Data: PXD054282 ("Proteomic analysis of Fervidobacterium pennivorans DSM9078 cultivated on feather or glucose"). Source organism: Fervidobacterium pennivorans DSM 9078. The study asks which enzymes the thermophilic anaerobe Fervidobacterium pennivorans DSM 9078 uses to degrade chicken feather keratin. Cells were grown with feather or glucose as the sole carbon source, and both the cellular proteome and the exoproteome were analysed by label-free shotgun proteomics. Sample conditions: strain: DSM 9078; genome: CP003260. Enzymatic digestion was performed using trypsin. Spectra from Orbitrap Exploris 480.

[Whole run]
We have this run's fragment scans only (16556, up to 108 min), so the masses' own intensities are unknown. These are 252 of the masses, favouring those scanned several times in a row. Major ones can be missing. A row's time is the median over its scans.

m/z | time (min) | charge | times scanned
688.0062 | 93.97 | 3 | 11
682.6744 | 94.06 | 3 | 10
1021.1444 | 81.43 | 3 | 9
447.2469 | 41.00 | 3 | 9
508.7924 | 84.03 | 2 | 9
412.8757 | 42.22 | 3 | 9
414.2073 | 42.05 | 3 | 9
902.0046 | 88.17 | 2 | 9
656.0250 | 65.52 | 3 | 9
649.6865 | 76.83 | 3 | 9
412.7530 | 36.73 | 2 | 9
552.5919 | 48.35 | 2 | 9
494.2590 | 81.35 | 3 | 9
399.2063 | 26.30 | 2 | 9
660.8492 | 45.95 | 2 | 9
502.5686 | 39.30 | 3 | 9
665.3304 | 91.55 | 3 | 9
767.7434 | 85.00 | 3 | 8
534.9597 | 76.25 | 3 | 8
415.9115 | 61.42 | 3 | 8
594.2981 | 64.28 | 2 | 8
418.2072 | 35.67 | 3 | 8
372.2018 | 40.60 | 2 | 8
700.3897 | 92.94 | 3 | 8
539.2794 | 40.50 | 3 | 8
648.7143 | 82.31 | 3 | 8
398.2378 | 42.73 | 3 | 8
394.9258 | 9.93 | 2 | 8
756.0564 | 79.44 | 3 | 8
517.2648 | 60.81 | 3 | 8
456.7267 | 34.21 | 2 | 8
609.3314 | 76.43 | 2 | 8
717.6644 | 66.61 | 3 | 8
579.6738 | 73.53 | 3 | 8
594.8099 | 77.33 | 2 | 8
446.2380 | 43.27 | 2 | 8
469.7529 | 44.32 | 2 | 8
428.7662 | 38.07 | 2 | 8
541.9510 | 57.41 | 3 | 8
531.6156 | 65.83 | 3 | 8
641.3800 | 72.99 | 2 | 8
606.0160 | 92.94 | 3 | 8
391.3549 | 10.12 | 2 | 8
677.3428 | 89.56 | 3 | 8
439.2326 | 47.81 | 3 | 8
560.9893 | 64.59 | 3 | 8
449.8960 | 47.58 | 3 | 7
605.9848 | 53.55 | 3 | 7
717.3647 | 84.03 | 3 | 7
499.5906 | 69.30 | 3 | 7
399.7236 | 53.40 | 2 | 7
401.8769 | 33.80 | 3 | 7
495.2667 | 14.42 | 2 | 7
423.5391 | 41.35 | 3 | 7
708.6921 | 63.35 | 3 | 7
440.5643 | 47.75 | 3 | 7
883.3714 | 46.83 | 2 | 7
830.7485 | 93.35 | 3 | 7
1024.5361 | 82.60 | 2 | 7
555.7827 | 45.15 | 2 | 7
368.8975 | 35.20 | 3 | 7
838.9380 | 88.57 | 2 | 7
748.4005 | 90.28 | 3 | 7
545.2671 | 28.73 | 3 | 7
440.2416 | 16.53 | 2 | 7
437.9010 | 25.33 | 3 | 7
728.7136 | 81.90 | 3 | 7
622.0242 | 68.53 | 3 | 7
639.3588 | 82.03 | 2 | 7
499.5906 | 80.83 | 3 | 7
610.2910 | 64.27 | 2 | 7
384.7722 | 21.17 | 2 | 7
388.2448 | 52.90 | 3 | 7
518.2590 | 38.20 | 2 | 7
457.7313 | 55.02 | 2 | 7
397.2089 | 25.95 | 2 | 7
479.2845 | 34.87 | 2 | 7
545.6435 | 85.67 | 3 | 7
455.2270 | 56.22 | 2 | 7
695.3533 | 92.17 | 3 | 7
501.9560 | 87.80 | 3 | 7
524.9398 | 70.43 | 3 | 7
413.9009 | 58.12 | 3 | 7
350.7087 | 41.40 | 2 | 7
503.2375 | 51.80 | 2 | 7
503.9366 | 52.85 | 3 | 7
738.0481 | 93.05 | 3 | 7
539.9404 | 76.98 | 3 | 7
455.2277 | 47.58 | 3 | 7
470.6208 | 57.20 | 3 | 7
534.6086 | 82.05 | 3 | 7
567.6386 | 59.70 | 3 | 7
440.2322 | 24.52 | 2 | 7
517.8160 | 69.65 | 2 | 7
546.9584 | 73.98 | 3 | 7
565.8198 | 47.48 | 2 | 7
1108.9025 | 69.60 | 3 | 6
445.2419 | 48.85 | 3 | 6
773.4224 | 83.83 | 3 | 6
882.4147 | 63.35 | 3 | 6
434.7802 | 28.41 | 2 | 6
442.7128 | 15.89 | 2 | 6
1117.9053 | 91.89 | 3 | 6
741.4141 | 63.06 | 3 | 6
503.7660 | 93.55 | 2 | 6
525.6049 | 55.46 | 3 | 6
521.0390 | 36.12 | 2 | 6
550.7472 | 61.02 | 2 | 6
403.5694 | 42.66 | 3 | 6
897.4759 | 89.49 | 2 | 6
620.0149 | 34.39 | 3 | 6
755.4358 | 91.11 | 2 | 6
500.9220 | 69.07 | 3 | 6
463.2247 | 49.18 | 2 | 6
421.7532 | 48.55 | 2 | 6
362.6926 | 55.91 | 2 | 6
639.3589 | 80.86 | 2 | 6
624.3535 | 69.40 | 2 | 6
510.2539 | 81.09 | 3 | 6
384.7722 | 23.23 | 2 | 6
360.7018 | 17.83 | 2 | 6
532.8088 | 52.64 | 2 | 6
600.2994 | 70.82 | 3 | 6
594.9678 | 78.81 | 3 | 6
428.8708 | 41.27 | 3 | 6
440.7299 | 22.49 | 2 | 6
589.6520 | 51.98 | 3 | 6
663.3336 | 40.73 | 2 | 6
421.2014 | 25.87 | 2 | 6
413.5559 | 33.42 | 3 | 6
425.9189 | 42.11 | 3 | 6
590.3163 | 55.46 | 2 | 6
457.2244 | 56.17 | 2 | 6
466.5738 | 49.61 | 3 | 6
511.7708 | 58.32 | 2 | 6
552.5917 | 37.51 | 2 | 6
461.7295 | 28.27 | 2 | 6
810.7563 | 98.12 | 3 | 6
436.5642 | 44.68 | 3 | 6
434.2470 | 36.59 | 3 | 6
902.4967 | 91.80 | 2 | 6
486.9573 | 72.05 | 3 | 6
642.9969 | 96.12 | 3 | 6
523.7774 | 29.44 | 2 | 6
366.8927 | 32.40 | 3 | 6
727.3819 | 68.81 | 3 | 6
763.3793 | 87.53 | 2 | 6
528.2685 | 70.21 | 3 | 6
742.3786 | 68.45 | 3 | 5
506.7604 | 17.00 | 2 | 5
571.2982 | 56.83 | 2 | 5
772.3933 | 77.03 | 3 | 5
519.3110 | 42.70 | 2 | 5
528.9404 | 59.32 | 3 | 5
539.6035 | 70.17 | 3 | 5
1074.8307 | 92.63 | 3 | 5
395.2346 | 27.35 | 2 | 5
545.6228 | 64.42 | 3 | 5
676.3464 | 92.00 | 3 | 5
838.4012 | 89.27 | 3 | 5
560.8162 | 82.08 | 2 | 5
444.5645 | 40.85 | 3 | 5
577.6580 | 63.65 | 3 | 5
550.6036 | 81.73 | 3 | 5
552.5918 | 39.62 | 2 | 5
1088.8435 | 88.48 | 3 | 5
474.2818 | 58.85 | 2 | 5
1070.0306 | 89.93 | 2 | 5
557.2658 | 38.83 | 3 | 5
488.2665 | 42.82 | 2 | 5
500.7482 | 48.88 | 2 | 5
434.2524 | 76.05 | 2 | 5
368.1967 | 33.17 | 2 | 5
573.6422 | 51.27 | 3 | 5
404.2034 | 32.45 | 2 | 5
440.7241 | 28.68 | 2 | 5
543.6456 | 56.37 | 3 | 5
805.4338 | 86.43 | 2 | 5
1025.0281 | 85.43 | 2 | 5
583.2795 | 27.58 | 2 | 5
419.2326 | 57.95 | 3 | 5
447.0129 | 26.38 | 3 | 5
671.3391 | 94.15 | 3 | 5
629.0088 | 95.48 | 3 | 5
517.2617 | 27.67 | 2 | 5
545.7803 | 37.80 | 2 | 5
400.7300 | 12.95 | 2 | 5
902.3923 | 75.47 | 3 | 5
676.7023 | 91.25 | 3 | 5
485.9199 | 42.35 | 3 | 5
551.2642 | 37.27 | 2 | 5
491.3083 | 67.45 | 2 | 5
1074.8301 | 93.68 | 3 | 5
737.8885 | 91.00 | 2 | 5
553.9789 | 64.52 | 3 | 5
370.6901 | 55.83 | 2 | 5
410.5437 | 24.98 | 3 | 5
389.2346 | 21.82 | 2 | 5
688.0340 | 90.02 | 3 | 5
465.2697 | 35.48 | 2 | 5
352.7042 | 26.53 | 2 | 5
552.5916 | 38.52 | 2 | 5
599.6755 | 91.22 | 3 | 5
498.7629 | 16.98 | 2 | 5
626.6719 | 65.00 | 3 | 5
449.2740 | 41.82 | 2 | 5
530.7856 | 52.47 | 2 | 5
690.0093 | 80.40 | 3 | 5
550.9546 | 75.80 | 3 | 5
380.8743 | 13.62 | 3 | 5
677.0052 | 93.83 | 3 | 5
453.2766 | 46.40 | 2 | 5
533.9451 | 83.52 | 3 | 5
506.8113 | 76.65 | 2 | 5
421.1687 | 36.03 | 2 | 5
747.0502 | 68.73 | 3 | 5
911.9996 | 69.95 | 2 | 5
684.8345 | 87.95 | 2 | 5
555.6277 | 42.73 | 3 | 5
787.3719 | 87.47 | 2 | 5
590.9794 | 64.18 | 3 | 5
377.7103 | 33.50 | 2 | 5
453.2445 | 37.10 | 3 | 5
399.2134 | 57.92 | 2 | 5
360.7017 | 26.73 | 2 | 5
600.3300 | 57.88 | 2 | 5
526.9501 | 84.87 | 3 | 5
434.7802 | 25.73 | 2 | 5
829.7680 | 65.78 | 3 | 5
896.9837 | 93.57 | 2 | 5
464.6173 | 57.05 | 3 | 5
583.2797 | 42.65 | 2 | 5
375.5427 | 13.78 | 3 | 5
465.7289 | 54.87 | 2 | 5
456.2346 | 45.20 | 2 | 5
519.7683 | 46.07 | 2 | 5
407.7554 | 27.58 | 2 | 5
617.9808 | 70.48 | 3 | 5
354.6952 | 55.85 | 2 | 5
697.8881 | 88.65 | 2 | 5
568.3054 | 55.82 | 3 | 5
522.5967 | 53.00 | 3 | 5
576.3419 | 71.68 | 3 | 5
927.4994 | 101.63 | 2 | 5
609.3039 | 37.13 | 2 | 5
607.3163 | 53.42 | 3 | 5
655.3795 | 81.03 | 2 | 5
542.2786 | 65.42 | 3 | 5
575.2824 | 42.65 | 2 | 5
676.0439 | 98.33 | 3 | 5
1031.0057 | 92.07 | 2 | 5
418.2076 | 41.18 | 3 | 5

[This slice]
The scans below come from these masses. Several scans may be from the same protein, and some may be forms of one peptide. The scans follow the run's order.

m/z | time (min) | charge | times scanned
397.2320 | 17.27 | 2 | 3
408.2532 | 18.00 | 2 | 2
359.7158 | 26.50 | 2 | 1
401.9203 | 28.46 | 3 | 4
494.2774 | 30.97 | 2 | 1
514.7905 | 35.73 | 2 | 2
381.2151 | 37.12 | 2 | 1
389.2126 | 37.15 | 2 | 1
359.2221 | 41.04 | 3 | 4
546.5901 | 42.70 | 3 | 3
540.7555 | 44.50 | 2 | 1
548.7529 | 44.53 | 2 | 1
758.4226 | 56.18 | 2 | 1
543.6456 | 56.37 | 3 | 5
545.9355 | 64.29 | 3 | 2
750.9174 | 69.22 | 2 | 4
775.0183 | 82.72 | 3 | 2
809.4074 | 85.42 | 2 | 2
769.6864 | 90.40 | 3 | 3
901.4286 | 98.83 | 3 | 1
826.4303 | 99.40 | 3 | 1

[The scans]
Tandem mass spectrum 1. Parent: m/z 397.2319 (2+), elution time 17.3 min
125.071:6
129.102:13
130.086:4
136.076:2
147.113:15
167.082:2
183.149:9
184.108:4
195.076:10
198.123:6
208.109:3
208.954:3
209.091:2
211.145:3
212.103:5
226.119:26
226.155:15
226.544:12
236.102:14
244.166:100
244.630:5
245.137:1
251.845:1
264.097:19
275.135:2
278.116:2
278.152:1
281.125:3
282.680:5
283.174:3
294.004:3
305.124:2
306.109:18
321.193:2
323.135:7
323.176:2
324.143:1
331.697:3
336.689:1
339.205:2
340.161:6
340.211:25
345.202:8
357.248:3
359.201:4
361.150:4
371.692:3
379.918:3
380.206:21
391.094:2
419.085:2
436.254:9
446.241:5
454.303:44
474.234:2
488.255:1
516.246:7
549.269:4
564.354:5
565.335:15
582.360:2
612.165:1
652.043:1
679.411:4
Peak annotations:
147.113 y1 +K
244.166 y2 +P
357.248 y3 +I
454.303 y4 +P
582.360 y5 +Q
679.411 y6 +P
340.211 y6 2+
212.103 b2 +NP
340.161 b3 +Q
129.102 y1-H2O
130.086 y1-NH3
226.155 y2-H2O
565.335 y5-NH3
283.174 y5-NH3 2+
331.697 y6-NH3 2+
195.076 b2-NH3
323.135 b3-NH3
184.108 a2
183.149 internal PI-CO
198.123 internal PQ-CO
211.145 internal PI
226.119 internal PQ
339.205 internal QPI
436.254 internal PQPI
Call: NPQPIPK
Chance of being right: 99%
From: ABC-type dipeptide transport system, periplasmic component (Ferpe_0409, H9UAK6)

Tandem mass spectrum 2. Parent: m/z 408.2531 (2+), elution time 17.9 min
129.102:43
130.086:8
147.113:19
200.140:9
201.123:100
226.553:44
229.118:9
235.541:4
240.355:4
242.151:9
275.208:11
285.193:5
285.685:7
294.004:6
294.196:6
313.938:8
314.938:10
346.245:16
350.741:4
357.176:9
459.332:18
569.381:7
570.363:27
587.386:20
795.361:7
Peak annotations:
147.113 y1 +K
275.208 y2 +K
346.245 y3 +A
459.332 y4 +L
587.386 y5 +Q
294.196 y5 2+
350.741 y6 2+ +L
229.118 b2 +DL
357.176 b3 +Q
129.102 y1-H2O
130.086 y1-NH3
570.363 y5-NH3
285.685 y5-NH3 2+
201.123 a2
200.140 internal AK
242.151 internal LQ
Call: DLQLAKK
Chance of being right: 99%
From: ABC-type dipeptide transport system, periplasmic component (Ferpe_0409, H9UAK6)

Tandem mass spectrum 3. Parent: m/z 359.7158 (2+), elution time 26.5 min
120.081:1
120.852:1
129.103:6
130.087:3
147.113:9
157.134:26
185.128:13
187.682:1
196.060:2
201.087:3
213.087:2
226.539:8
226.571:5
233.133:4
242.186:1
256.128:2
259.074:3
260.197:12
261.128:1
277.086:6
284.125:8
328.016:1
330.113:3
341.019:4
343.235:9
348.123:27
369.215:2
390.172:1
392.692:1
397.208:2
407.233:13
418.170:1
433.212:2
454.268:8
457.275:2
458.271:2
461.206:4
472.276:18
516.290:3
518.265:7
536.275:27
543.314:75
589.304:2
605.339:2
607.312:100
Peak annotations: none
Call: no confident match

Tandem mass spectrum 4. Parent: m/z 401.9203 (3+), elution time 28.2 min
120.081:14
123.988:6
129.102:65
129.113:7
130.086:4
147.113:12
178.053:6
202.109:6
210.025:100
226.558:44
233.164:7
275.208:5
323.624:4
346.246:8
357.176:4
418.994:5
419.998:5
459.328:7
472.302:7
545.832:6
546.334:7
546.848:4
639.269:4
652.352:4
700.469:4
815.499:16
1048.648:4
Relative to scan 2, the neutral mass is about 388.25 Da heavier. Shared peaks include that scan's y1, y2, y3 and y4.
Peak annotations:
147.113 y1 +K
275.208 y2 +K
346.246 y3 +A
459.328 y4 +L
700.469 y6 +LQ
815.499 y7 +D
472.302 y8 2+ +K
545.832 y9 2+ +F
129.102 y1-H2O
130.086 y1-NH3
233.164 a2
357.176 internal DLQ
120.081 F immonium
546.334 y9 2+ isotope
Call: IFKDLQLAKK
Chance of being right: 99%
From: ABC-type dipeptide transport system, periplasmic component (Ferpe_0409, H9UAK6)

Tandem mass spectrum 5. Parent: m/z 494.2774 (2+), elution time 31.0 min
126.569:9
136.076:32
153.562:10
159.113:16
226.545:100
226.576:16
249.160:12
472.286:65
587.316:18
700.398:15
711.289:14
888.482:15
Peak annotations:
472.286 y4
587.316 y5 +D
700.398 y6 +L
888.482 y8 +ST
159.113 a2
Call: VSTLDPTVR
Chance of being right: 99%
From: ABC-type dipeptide transport system, periplasmic component (Ferpe_0409, H9UAK6)

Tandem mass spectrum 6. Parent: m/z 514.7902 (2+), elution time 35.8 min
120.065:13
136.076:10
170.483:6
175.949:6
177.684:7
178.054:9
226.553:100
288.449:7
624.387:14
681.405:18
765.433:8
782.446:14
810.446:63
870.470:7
Peak annotations:
120.065 y1 +T
624.387 b6
681.405 b7 +G
810.446 b8 +E
782.446 a8
Call: RLSAPVGEVT
Chance of being right: 90%
From: ABC-type dipeptide transport system, periplasmic component (Ferpe_0409, H9UAK6)

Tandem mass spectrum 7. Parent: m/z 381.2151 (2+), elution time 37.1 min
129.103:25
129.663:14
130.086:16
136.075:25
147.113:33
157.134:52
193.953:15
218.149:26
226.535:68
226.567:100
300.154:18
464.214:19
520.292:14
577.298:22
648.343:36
Peak annotations:
147.113 y1 +K
218.149 y2 +A
464.214 y4 +DM
577.298 y5 +I
648.343 y6 +A
129.103 y1-H2O
130.086 y1-NH3
157.134 a2
300.154 internal AID
Call: LAIDMAK
Chance of being right: 99%
From: Flavoprotein (Ferpe_0664, H9UB99)

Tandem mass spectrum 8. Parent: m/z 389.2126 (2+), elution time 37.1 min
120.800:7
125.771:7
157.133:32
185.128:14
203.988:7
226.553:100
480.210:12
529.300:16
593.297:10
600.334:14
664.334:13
Relative to scan 7, this peptide measures about 16.00 Da heavier. Moved by the same mass: scan 7's y4 to 480.210, y5 to 593.297, y6 to 664.334.
Peak annotations:
480.210 y4
593.297 y5 +I
664.334 y6 +A
185.128 b2 +LA
529.300 y5-CH4SO
600.334 y6-CH4SO
157.133 a2
Call: LAIDM[Oxidation]AK
Chance of being right: 99%
From: Flavoprotein (Ferpe_0664, H9UB99)

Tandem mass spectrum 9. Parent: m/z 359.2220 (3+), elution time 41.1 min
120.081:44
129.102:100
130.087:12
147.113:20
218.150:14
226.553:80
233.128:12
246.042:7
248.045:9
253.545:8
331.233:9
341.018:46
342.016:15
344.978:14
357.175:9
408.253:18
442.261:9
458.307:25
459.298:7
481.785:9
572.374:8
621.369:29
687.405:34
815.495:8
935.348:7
Relative to scan 4, the neutral mass is about 128.09 Da lighter. Recurring here: that scan's y1. Moved by the same mass, divided by the ion's charge: that scan's y3 to 218.150 (y2 here), y4 to 331.233 (y3 here), y6 to 572.374 (y5 here), y7 to 687.405 (y6 here), y8 2+ to 408.253 (y7 2+ here).
Peak annotations:
147.113 y1 +K
218.150 y2 +A
331.233 y3 +L
459.298 y4 +Q
572.374 y5 +L
687.405 y6 +D
815.495 y7 +K
408.253 y7 2+
481.785 y8 2+ +F
129.102 y1-H2O
130.087 y1-NH3
442.261 y4-NH3
357.175 internal DLQ
120.081 F immonium
Call: IFKDLQLAK
Chance of being right: 99%
From: ABC-type dipeptide transport system, periplasmic component (Ferpe_0409, H9UAK6)

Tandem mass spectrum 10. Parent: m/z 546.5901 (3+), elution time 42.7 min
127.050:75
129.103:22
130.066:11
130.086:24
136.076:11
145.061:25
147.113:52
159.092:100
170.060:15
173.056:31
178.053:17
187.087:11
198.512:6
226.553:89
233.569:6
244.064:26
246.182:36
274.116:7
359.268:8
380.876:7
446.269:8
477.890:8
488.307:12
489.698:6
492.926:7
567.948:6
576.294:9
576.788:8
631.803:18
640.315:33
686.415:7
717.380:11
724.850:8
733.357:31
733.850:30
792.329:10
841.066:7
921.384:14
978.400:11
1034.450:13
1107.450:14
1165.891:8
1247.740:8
Peak annotations:
147.113 y1 +K
246.182 y2 +V
359.268 y3 +I
488.307 y4 +E
717.380 y6 +ND
576.294 y9 2+ +RYD
640.315 y10 2+ +Q
733.357 y11 2+ +W
173.056 b2 +GD
921.384 b7
129.103 y1-H2O
130.086 y1-NH3
631.803 y10-NH3 2+
724.850 y11-NH3 2+
145.061 a2
136.076 Y immonium
159.092 W immonium
Call: GDWQRYDNDEIVK
Chance of being right: 99%
From: ABC-type dipeptide transport system, periplasmic component (Ferpe_0409, H9UAK6)

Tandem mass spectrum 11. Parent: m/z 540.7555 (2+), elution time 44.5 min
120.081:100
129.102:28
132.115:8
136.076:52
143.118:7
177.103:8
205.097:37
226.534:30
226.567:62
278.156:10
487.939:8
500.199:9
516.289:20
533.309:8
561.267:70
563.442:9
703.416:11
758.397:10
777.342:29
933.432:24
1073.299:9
Peak annotations:
278.156 y2 +MK
561.267 y5 +PDA
777.342 y7 +TD
933.432 y9 +GV
205.097 b2 +FG
129.102 y1-H2O
177.103 a2
120.081 F immonium
Call: FGVTDPDAMK
Chance of being right: 99%
From: methylmalonyl-CoA mutase (Ferpe_2025, H9UEX9)

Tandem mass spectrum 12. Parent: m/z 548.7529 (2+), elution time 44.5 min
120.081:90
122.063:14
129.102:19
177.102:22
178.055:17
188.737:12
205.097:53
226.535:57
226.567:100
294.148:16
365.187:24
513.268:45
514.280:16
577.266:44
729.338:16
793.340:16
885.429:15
Against scan 11, this peptide measures about 15.99 Da heavier. The peaks in common include that scan's b2. Moved by the same mass: scan 11's y2 to 294.148, y5 to 577.266, y7 to 793.340.
Peak annotations:
294.148 y2 +M[Oxidation]K
365.187 y3 +A
577.266 y5 +PD
793.340 y7 +TD
205.097 b2 +FG
129.102 y1-H2O
513.268 y5-CH4SO
729.338 y7-CH4SO
885.429 y9-CH4SO
177.102 a2
120.081 F immonium
Call: FGVTDPDAM[Oxidation]K
Chance of being right: 99%
From: methylmalonyl-CoA mutase (Ferpe_2025, H9UEX9)

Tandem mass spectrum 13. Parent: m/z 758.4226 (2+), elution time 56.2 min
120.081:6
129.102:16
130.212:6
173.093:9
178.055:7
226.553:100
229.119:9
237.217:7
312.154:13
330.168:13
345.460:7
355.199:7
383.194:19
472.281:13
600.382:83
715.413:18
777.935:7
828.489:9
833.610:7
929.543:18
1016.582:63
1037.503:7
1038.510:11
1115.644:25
Peak annotations:
600.382 y5
715.413 y6 +D
828.489 y7 +L
929.543 y8 +T
1016.582 y9 +S
1115.644 y10 +V
229.119 b2 +LD
330.168 b3 +T
129.102 y1-H2O
312.154 b3-H2O
383.194 b4-H2O
173.093 internal TA
Call: LDTAVSTLDPTVRK
Chance of being right: 99%
From: ABC-type dipeptide transport system, periplasmic component (Ferpe_0409, H9UAK6)

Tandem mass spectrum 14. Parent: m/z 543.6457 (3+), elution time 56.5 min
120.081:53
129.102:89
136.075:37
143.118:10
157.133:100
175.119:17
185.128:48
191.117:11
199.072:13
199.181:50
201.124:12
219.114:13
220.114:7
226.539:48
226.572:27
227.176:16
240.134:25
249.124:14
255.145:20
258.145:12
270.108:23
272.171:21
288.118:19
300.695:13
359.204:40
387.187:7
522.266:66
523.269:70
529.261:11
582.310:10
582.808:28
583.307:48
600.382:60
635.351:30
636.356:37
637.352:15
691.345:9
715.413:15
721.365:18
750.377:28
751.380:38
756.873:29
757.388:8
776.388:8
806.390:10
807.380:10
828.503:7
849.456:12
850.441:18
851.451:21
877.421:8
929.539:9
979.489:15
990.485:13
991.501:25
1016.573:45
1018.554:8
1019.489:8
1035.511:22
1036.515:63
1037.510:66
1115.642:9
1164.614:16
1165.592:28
Relative to scan 13, the neutral mass is about 113.08 Da heavier. Recurring here: scan 13's y5, y6, y7, y8, y9 and y10.
Peak annotations:
600.382 y5
300.695 y5 2+
715.413 y6 +D
828.503 y7 +L
929.539 y8 +T
1016.573 y9 +S
1115.642 y10 +V
227.176 b2 +LL
129.102 y1-H2O
199.181 a2
Call: LLDTAVSTLDPTVRK
Chance of being right: 99%
From: ABC-type dipeptide transport system, periplasmic component (Ferpe_0409, H9UAK6)

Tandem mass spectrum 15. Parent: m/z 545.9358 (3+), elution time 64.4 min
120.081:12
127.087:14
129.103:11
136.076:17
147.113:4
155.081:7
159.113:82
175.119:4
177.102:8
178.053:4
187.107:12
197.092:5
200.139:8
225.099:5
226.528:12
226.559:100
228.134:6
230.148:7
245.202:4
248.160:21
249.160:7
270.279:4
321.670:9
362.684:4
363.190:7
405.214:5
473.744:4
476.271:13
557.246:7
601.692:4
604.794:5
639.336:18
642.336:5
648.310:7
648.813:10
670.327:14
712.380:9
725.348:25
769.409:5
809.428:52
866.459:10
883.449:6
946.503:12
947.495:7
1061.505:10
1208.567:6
Peak annotations:
175.119 y1 +R
712.380 y5
809.428 y6 +P
405.214 y6 2+
946.503 y7 +H
473.744 y7 2+
1061.505 y8 +D
1208.567 y9 +F
604.794 y9 2+
648.310 y10 2+ +S
725.348 y12 2+ +GP
187.107 b2 +SV
159.113 a2
127.087 internal GP-CO
155.081 internal GP
200.139 internal NI-CO
228.134 internal NI
120.081 F immonium
136.076 Y immonium
648.813 y10 2+ isotope
Call: SVGPSFDHPFNIYR
Chance of being right: 99%
From: ABC-type dipeptide transport system, periplasmic component (Ferpe_0409, H9UAK6)

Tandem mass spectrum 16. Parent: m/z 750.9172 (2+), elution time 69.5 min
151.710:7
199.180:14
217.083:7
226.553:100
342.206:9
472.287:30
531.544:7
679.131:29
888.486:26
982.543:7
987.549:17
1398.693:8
Compared with scan 14, the neutral mass is about 128.10 Da lighter. Shifted by that mass: scan 14's y5 to 472.287 (y4 here), y9 to 888.486 (y8 here), y10 to 987.549 (y9 here).
Peak annotations:
472.287 y4
888.486 y8
987.549 y9 +V
342.206 b3 +LLD
199.180 a2
Call: LLDTAVSTLDPTVR
Chance of being right: 90%
From: ABC-type dipeptide transport system, periplasmic component (Ferpe_0409, H9UAK6)

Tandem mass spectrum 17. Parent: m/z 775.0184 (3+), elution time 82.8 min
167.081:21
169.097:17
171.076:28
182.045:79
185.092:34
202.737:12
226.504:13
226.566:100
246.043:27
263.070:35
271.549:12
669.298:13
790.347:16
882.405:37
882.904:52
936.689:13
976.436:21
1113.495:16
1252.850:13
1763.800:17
Peak annotations:
976.436 y7
1113.495 y8 +H
1763.800 y14
882.405 y14 2+
263.070 b2 +DM[Oxidation]
882.904 y14 2+ isotope
Call: DM[Oxidation]PSIPAFYTAHWYEYSTK
Chance of being right: 90%
From: ABC-type dipeptide transport system, periplasmic component (Ferpe_0409, H9UAK6)

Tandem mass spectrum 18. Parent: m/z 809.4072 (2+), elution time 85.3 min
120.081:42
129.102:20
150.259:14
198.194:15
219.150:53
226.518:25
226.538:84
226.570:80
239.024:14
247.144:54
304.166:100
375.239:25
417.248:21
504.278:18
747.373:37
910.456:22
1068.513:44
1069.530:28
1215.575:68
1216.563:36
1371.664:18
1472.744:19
Peak annotations:
417.248 y5
504.278 y6 +S
747.373 y8 +GW
910.456 y9 +Y
1068.513 y11 +GT
1215.575 y12 +F
1371.664 y14 +GV
247.144 b2 +VF
304.166 b3 +G
129.102 y1-H2O
219.150 a2
120.081 F immonium
Call: VFGVFGTYGWSGGGVK
Chance of being right: 99%
From: Flavoprotein (Ferpe_0664, H9UB99)

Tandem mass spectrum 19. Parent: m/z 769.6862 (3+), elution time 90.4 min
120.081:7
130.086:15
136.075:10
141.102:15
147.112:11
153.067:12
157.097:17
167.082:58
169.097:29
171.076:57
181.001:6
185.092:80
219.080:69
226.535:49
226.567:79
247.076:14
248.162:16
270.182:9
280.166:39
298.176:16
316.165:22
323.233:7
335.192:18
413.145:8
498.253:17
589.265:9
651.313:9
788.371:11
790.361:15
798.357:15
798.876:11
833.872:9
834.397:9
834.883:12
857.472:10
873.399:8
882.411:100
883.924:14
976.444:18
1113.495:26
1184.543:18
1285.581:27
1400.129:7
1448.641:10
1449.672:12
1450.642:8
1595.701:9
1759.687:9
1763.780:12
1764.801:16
Relative to scan 17, this peptide measures about 16.00 Da lighter. Recurring here: that scan's y7, y8, y14 and y14 2+. Shifted by that mass: scan 17's b2 to 247.076.
Peak annotations:
147.112 y1 +K
248.162 y2 +T
335.192 y3 +S
498.253 y4 +Y
790.361 y6 +YE
976.444 y7 +W
1113.495 y8 +H
1184.543 y9 +A
1285.581 y10 +T
1448.641 y11 +Y
1595.701 y12 +F
798.357 y12 2+
833.872 y13 2+ +A
1763.780 y14 +P
882.411 y14 2+
247.076 b2 +DM
130.086 y1-NH3
873.399 y14-H2O 2+
413.145 b4-H2O
219.080 a2
141.102 internal PA-CO
157.097 internal PS-CO
167.082 internal PS-H2O
169.097 internal PA
185.092 internal PS
280.166 internal PSI-H2O
298.176 internal PSI
316.165 internal PAF
651.313 internal PAFYTA
120.081 F immonium
136.075 Y immonium
Call: DMPSIPAFYTAHWYEYSTK
Chance of being right: 99%
From: ABC-type dipeptide transport system, periplasmic component (Ferpe_0409, H9UAK6)

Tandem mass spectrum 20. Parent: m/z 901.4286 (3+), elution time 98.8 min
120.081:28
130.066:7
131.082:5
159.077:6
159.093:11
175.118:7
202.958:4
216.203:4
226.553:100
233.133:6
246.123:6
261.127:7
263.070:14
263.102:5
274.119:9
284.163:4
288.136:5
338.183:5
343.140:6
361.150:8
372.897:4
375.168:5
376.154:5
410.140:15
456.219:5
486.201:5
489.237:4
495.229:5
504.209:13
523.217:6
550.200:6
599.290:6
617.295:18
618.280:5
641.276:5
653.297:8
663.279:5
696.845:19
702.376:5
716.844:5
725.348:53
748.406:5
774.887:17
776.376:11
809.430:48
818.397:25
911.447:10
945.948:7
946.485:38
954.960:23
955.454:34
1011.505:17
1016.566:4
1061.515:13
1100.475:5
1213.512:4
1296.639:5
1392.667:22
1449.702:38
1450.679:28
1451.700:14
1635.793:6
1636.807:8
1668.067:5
Compared with scan 15, the neutral mass is about 1066.48 Da heavier. Recurring here: that scan's y1, y6, y7, y8 and y12 2+.
Peak annotations:
175.118 y1 +R
338.183 y2 +Y
809.430 y6
946.485 y7 +H
1061.515 y8 +D
1392.667 y11 +PSF
696.845 y11 2+
1449.702 y12 +G
725.348 y12 2+
774.887 y13 2+ +V
1635.793 y14 +S
818.397 y14 2+
911.447 y15 2+ +W
954.960 y16 2+ +S
1011.505 y17 2+ +I
159.077 b2 +GT
716.844 y12-NH3 2+
945.948 y16-H2O 2+
288.136 b3-H2O
504.209 b5-CH4SO
550.200 b5-H2O
617.295 b6-CH4SO
663.279 b6-H2O
776.376 b7-H2O
131.082 a2
233.133 internal M[Oxidation]I-CO
246.123 internal SW-CO
261.127 internal M[Oxidation]I
263.070 internal DM[Oxidation]
263.102 internal FD
274.119 internal SW
343.140 internal SWS-H2O
361.150 internal SWS
376.154 internal DM[Oxidation]I
410.140 internal FDM[Oxidation]
489.237 internal DM[Oxidation]II
120.081 F immonium
159.093 W immonium
955.454 y16 2+ isotope
1636.807 y14 isotope
Call: GTFDM[Oxidation]IISWSVGPSFDHPFNIYR
Chance of being right: 99%
From: ABC-type dipeptide transport system, periplasmic component (Ferpe_0409, H9UAK6)

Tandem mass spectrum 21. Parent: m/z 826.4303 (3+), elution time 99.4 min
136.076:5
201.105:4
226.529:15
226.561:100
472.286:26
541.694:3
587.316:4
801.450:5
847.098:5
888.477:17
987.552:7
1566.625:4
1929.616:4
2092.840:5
Against scan 16, this peptide measures about 976.45 Da heavier. Shared peaks include scan 16's y4, y8 and y9.
Peak annotations:
472.286 y4
587.316 y5 +D
801.450 y7 +TL
888.477 y8 +S
987.552 y9 +V
136.076 Y immonium
Call: YDNDEIVKLLDTAVSTLDPTVR
Chance of being right: 60%
From: ABC-type dipeptide transport system, periplasmic component (Ferpe_0409, H9UAK6), if the peptide is right

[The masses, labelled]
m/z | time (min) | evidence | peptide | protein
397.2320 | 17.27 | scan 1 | NPQPIPK | ABC-type dipeptide transport system, periplasmic component (H9UAK6)
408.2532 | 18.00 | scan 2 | DLQLAKK | ABC-type dipeptide transport system, periplasmic component (H9UAK6)
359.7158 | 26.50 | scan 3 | no label | -
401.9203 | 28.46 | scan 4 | IFKDLQLAKK | ABC-type dipeptide transport system, periplasmic component (H9UAK6)
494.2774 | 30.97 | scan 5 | VSTLDPTVR | ABC-type dipeptide transport system, periplasmic component (H9UAK6)
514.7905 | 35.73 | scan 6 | RLSAPVGEVT | ABC-type dipeptide transport system, periplasmic component (H9UAK6)
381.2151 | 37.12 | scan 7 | LAIDMAK | Flavoprotein (H9UB99)
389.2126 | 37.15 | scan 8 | LAIDM[Oxidation]AK | Flavoprotein (H9UB99)
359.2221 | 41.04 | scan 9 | IFKDLQLAK | ABC-type dipeptide transport system, periplasmic component (H9UAK6)
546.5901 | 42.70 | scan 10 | GDWQRYDNDEIVK | ABC-type dipeptide transport system, periplasmic component (H9UAK6)
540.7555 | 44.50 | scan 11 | FGVTDPDAMK | methylmalonyl-CoA mutase (H9UEX9)
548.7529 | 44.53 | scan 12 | FGVTDPDAM[Oxidation]K | methylmalonyl-CoA mutase (H9UEX9)
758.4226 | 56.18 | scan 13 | LDTAVSTLDPTVRK | ABC-type dipeptide transport system, periplasmic component (H9UAK6)
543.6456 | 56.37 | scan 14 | LLDTAVSTLDPTVRK | ABC-type dipeptide transport system, periplasmic component (H9UAK6)
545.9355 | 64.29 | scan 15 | SVGPSFDHPFNIYR | ABC-type dipeptide transport system, periplasmic component (H9UAK6)
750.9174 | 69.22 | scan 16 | LLDTAVSTLDPTVR | ABC-type dipeptide transport system, periplasmic component (H9UAK6)
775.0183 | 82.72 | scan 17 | DM[Oxidation]PSIPAFYTAHWYEYSTK | ABC-type dipeptide transport system, periplasmic component (H9UAK6)
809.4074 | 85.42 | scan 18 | VFGVFGTYGWSGGGVK | Flavoprotein (H9UB99)
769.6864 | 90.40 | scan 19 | DMPSIPAFYTAHWYEYSTK | ABC-type dipeptide transport system, periplasmic component (H9UAK6)
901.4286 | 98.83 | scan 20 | GTFDM[Oxidation]IISWSVGPSFDHPFNIYR | ABC-type dipeptide transport system, periplasmic component (H9UAK6)
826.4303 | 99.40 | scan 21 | YDNDEIVKLLDTAVSTLDPTVR (uncertain) | ABC-type dipeptide transport system, periplasmic component (H9UAK6), if the peptide is right

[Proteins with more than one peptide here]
- Scans 1, 2, 4, 5, 6, 9, 10, 13, 14, 15, 16, 17, 19 and 20: 13 peptides of ABC-type dipeptide transport system, periplasmic component (Ferpe_0409, H9UAK6). These scans cover residues 439-461, 467-476, 479-506, 519-537, 572-578 and 595-604 of its 604 residues. Scan 21 may belong here too.
- Scans 7, 8 and 18: 2 peptides of Flavoprotein (Ferpe_0664, H9UB99). These scans cover residues 336-351 and 386-392 of its 397 residues.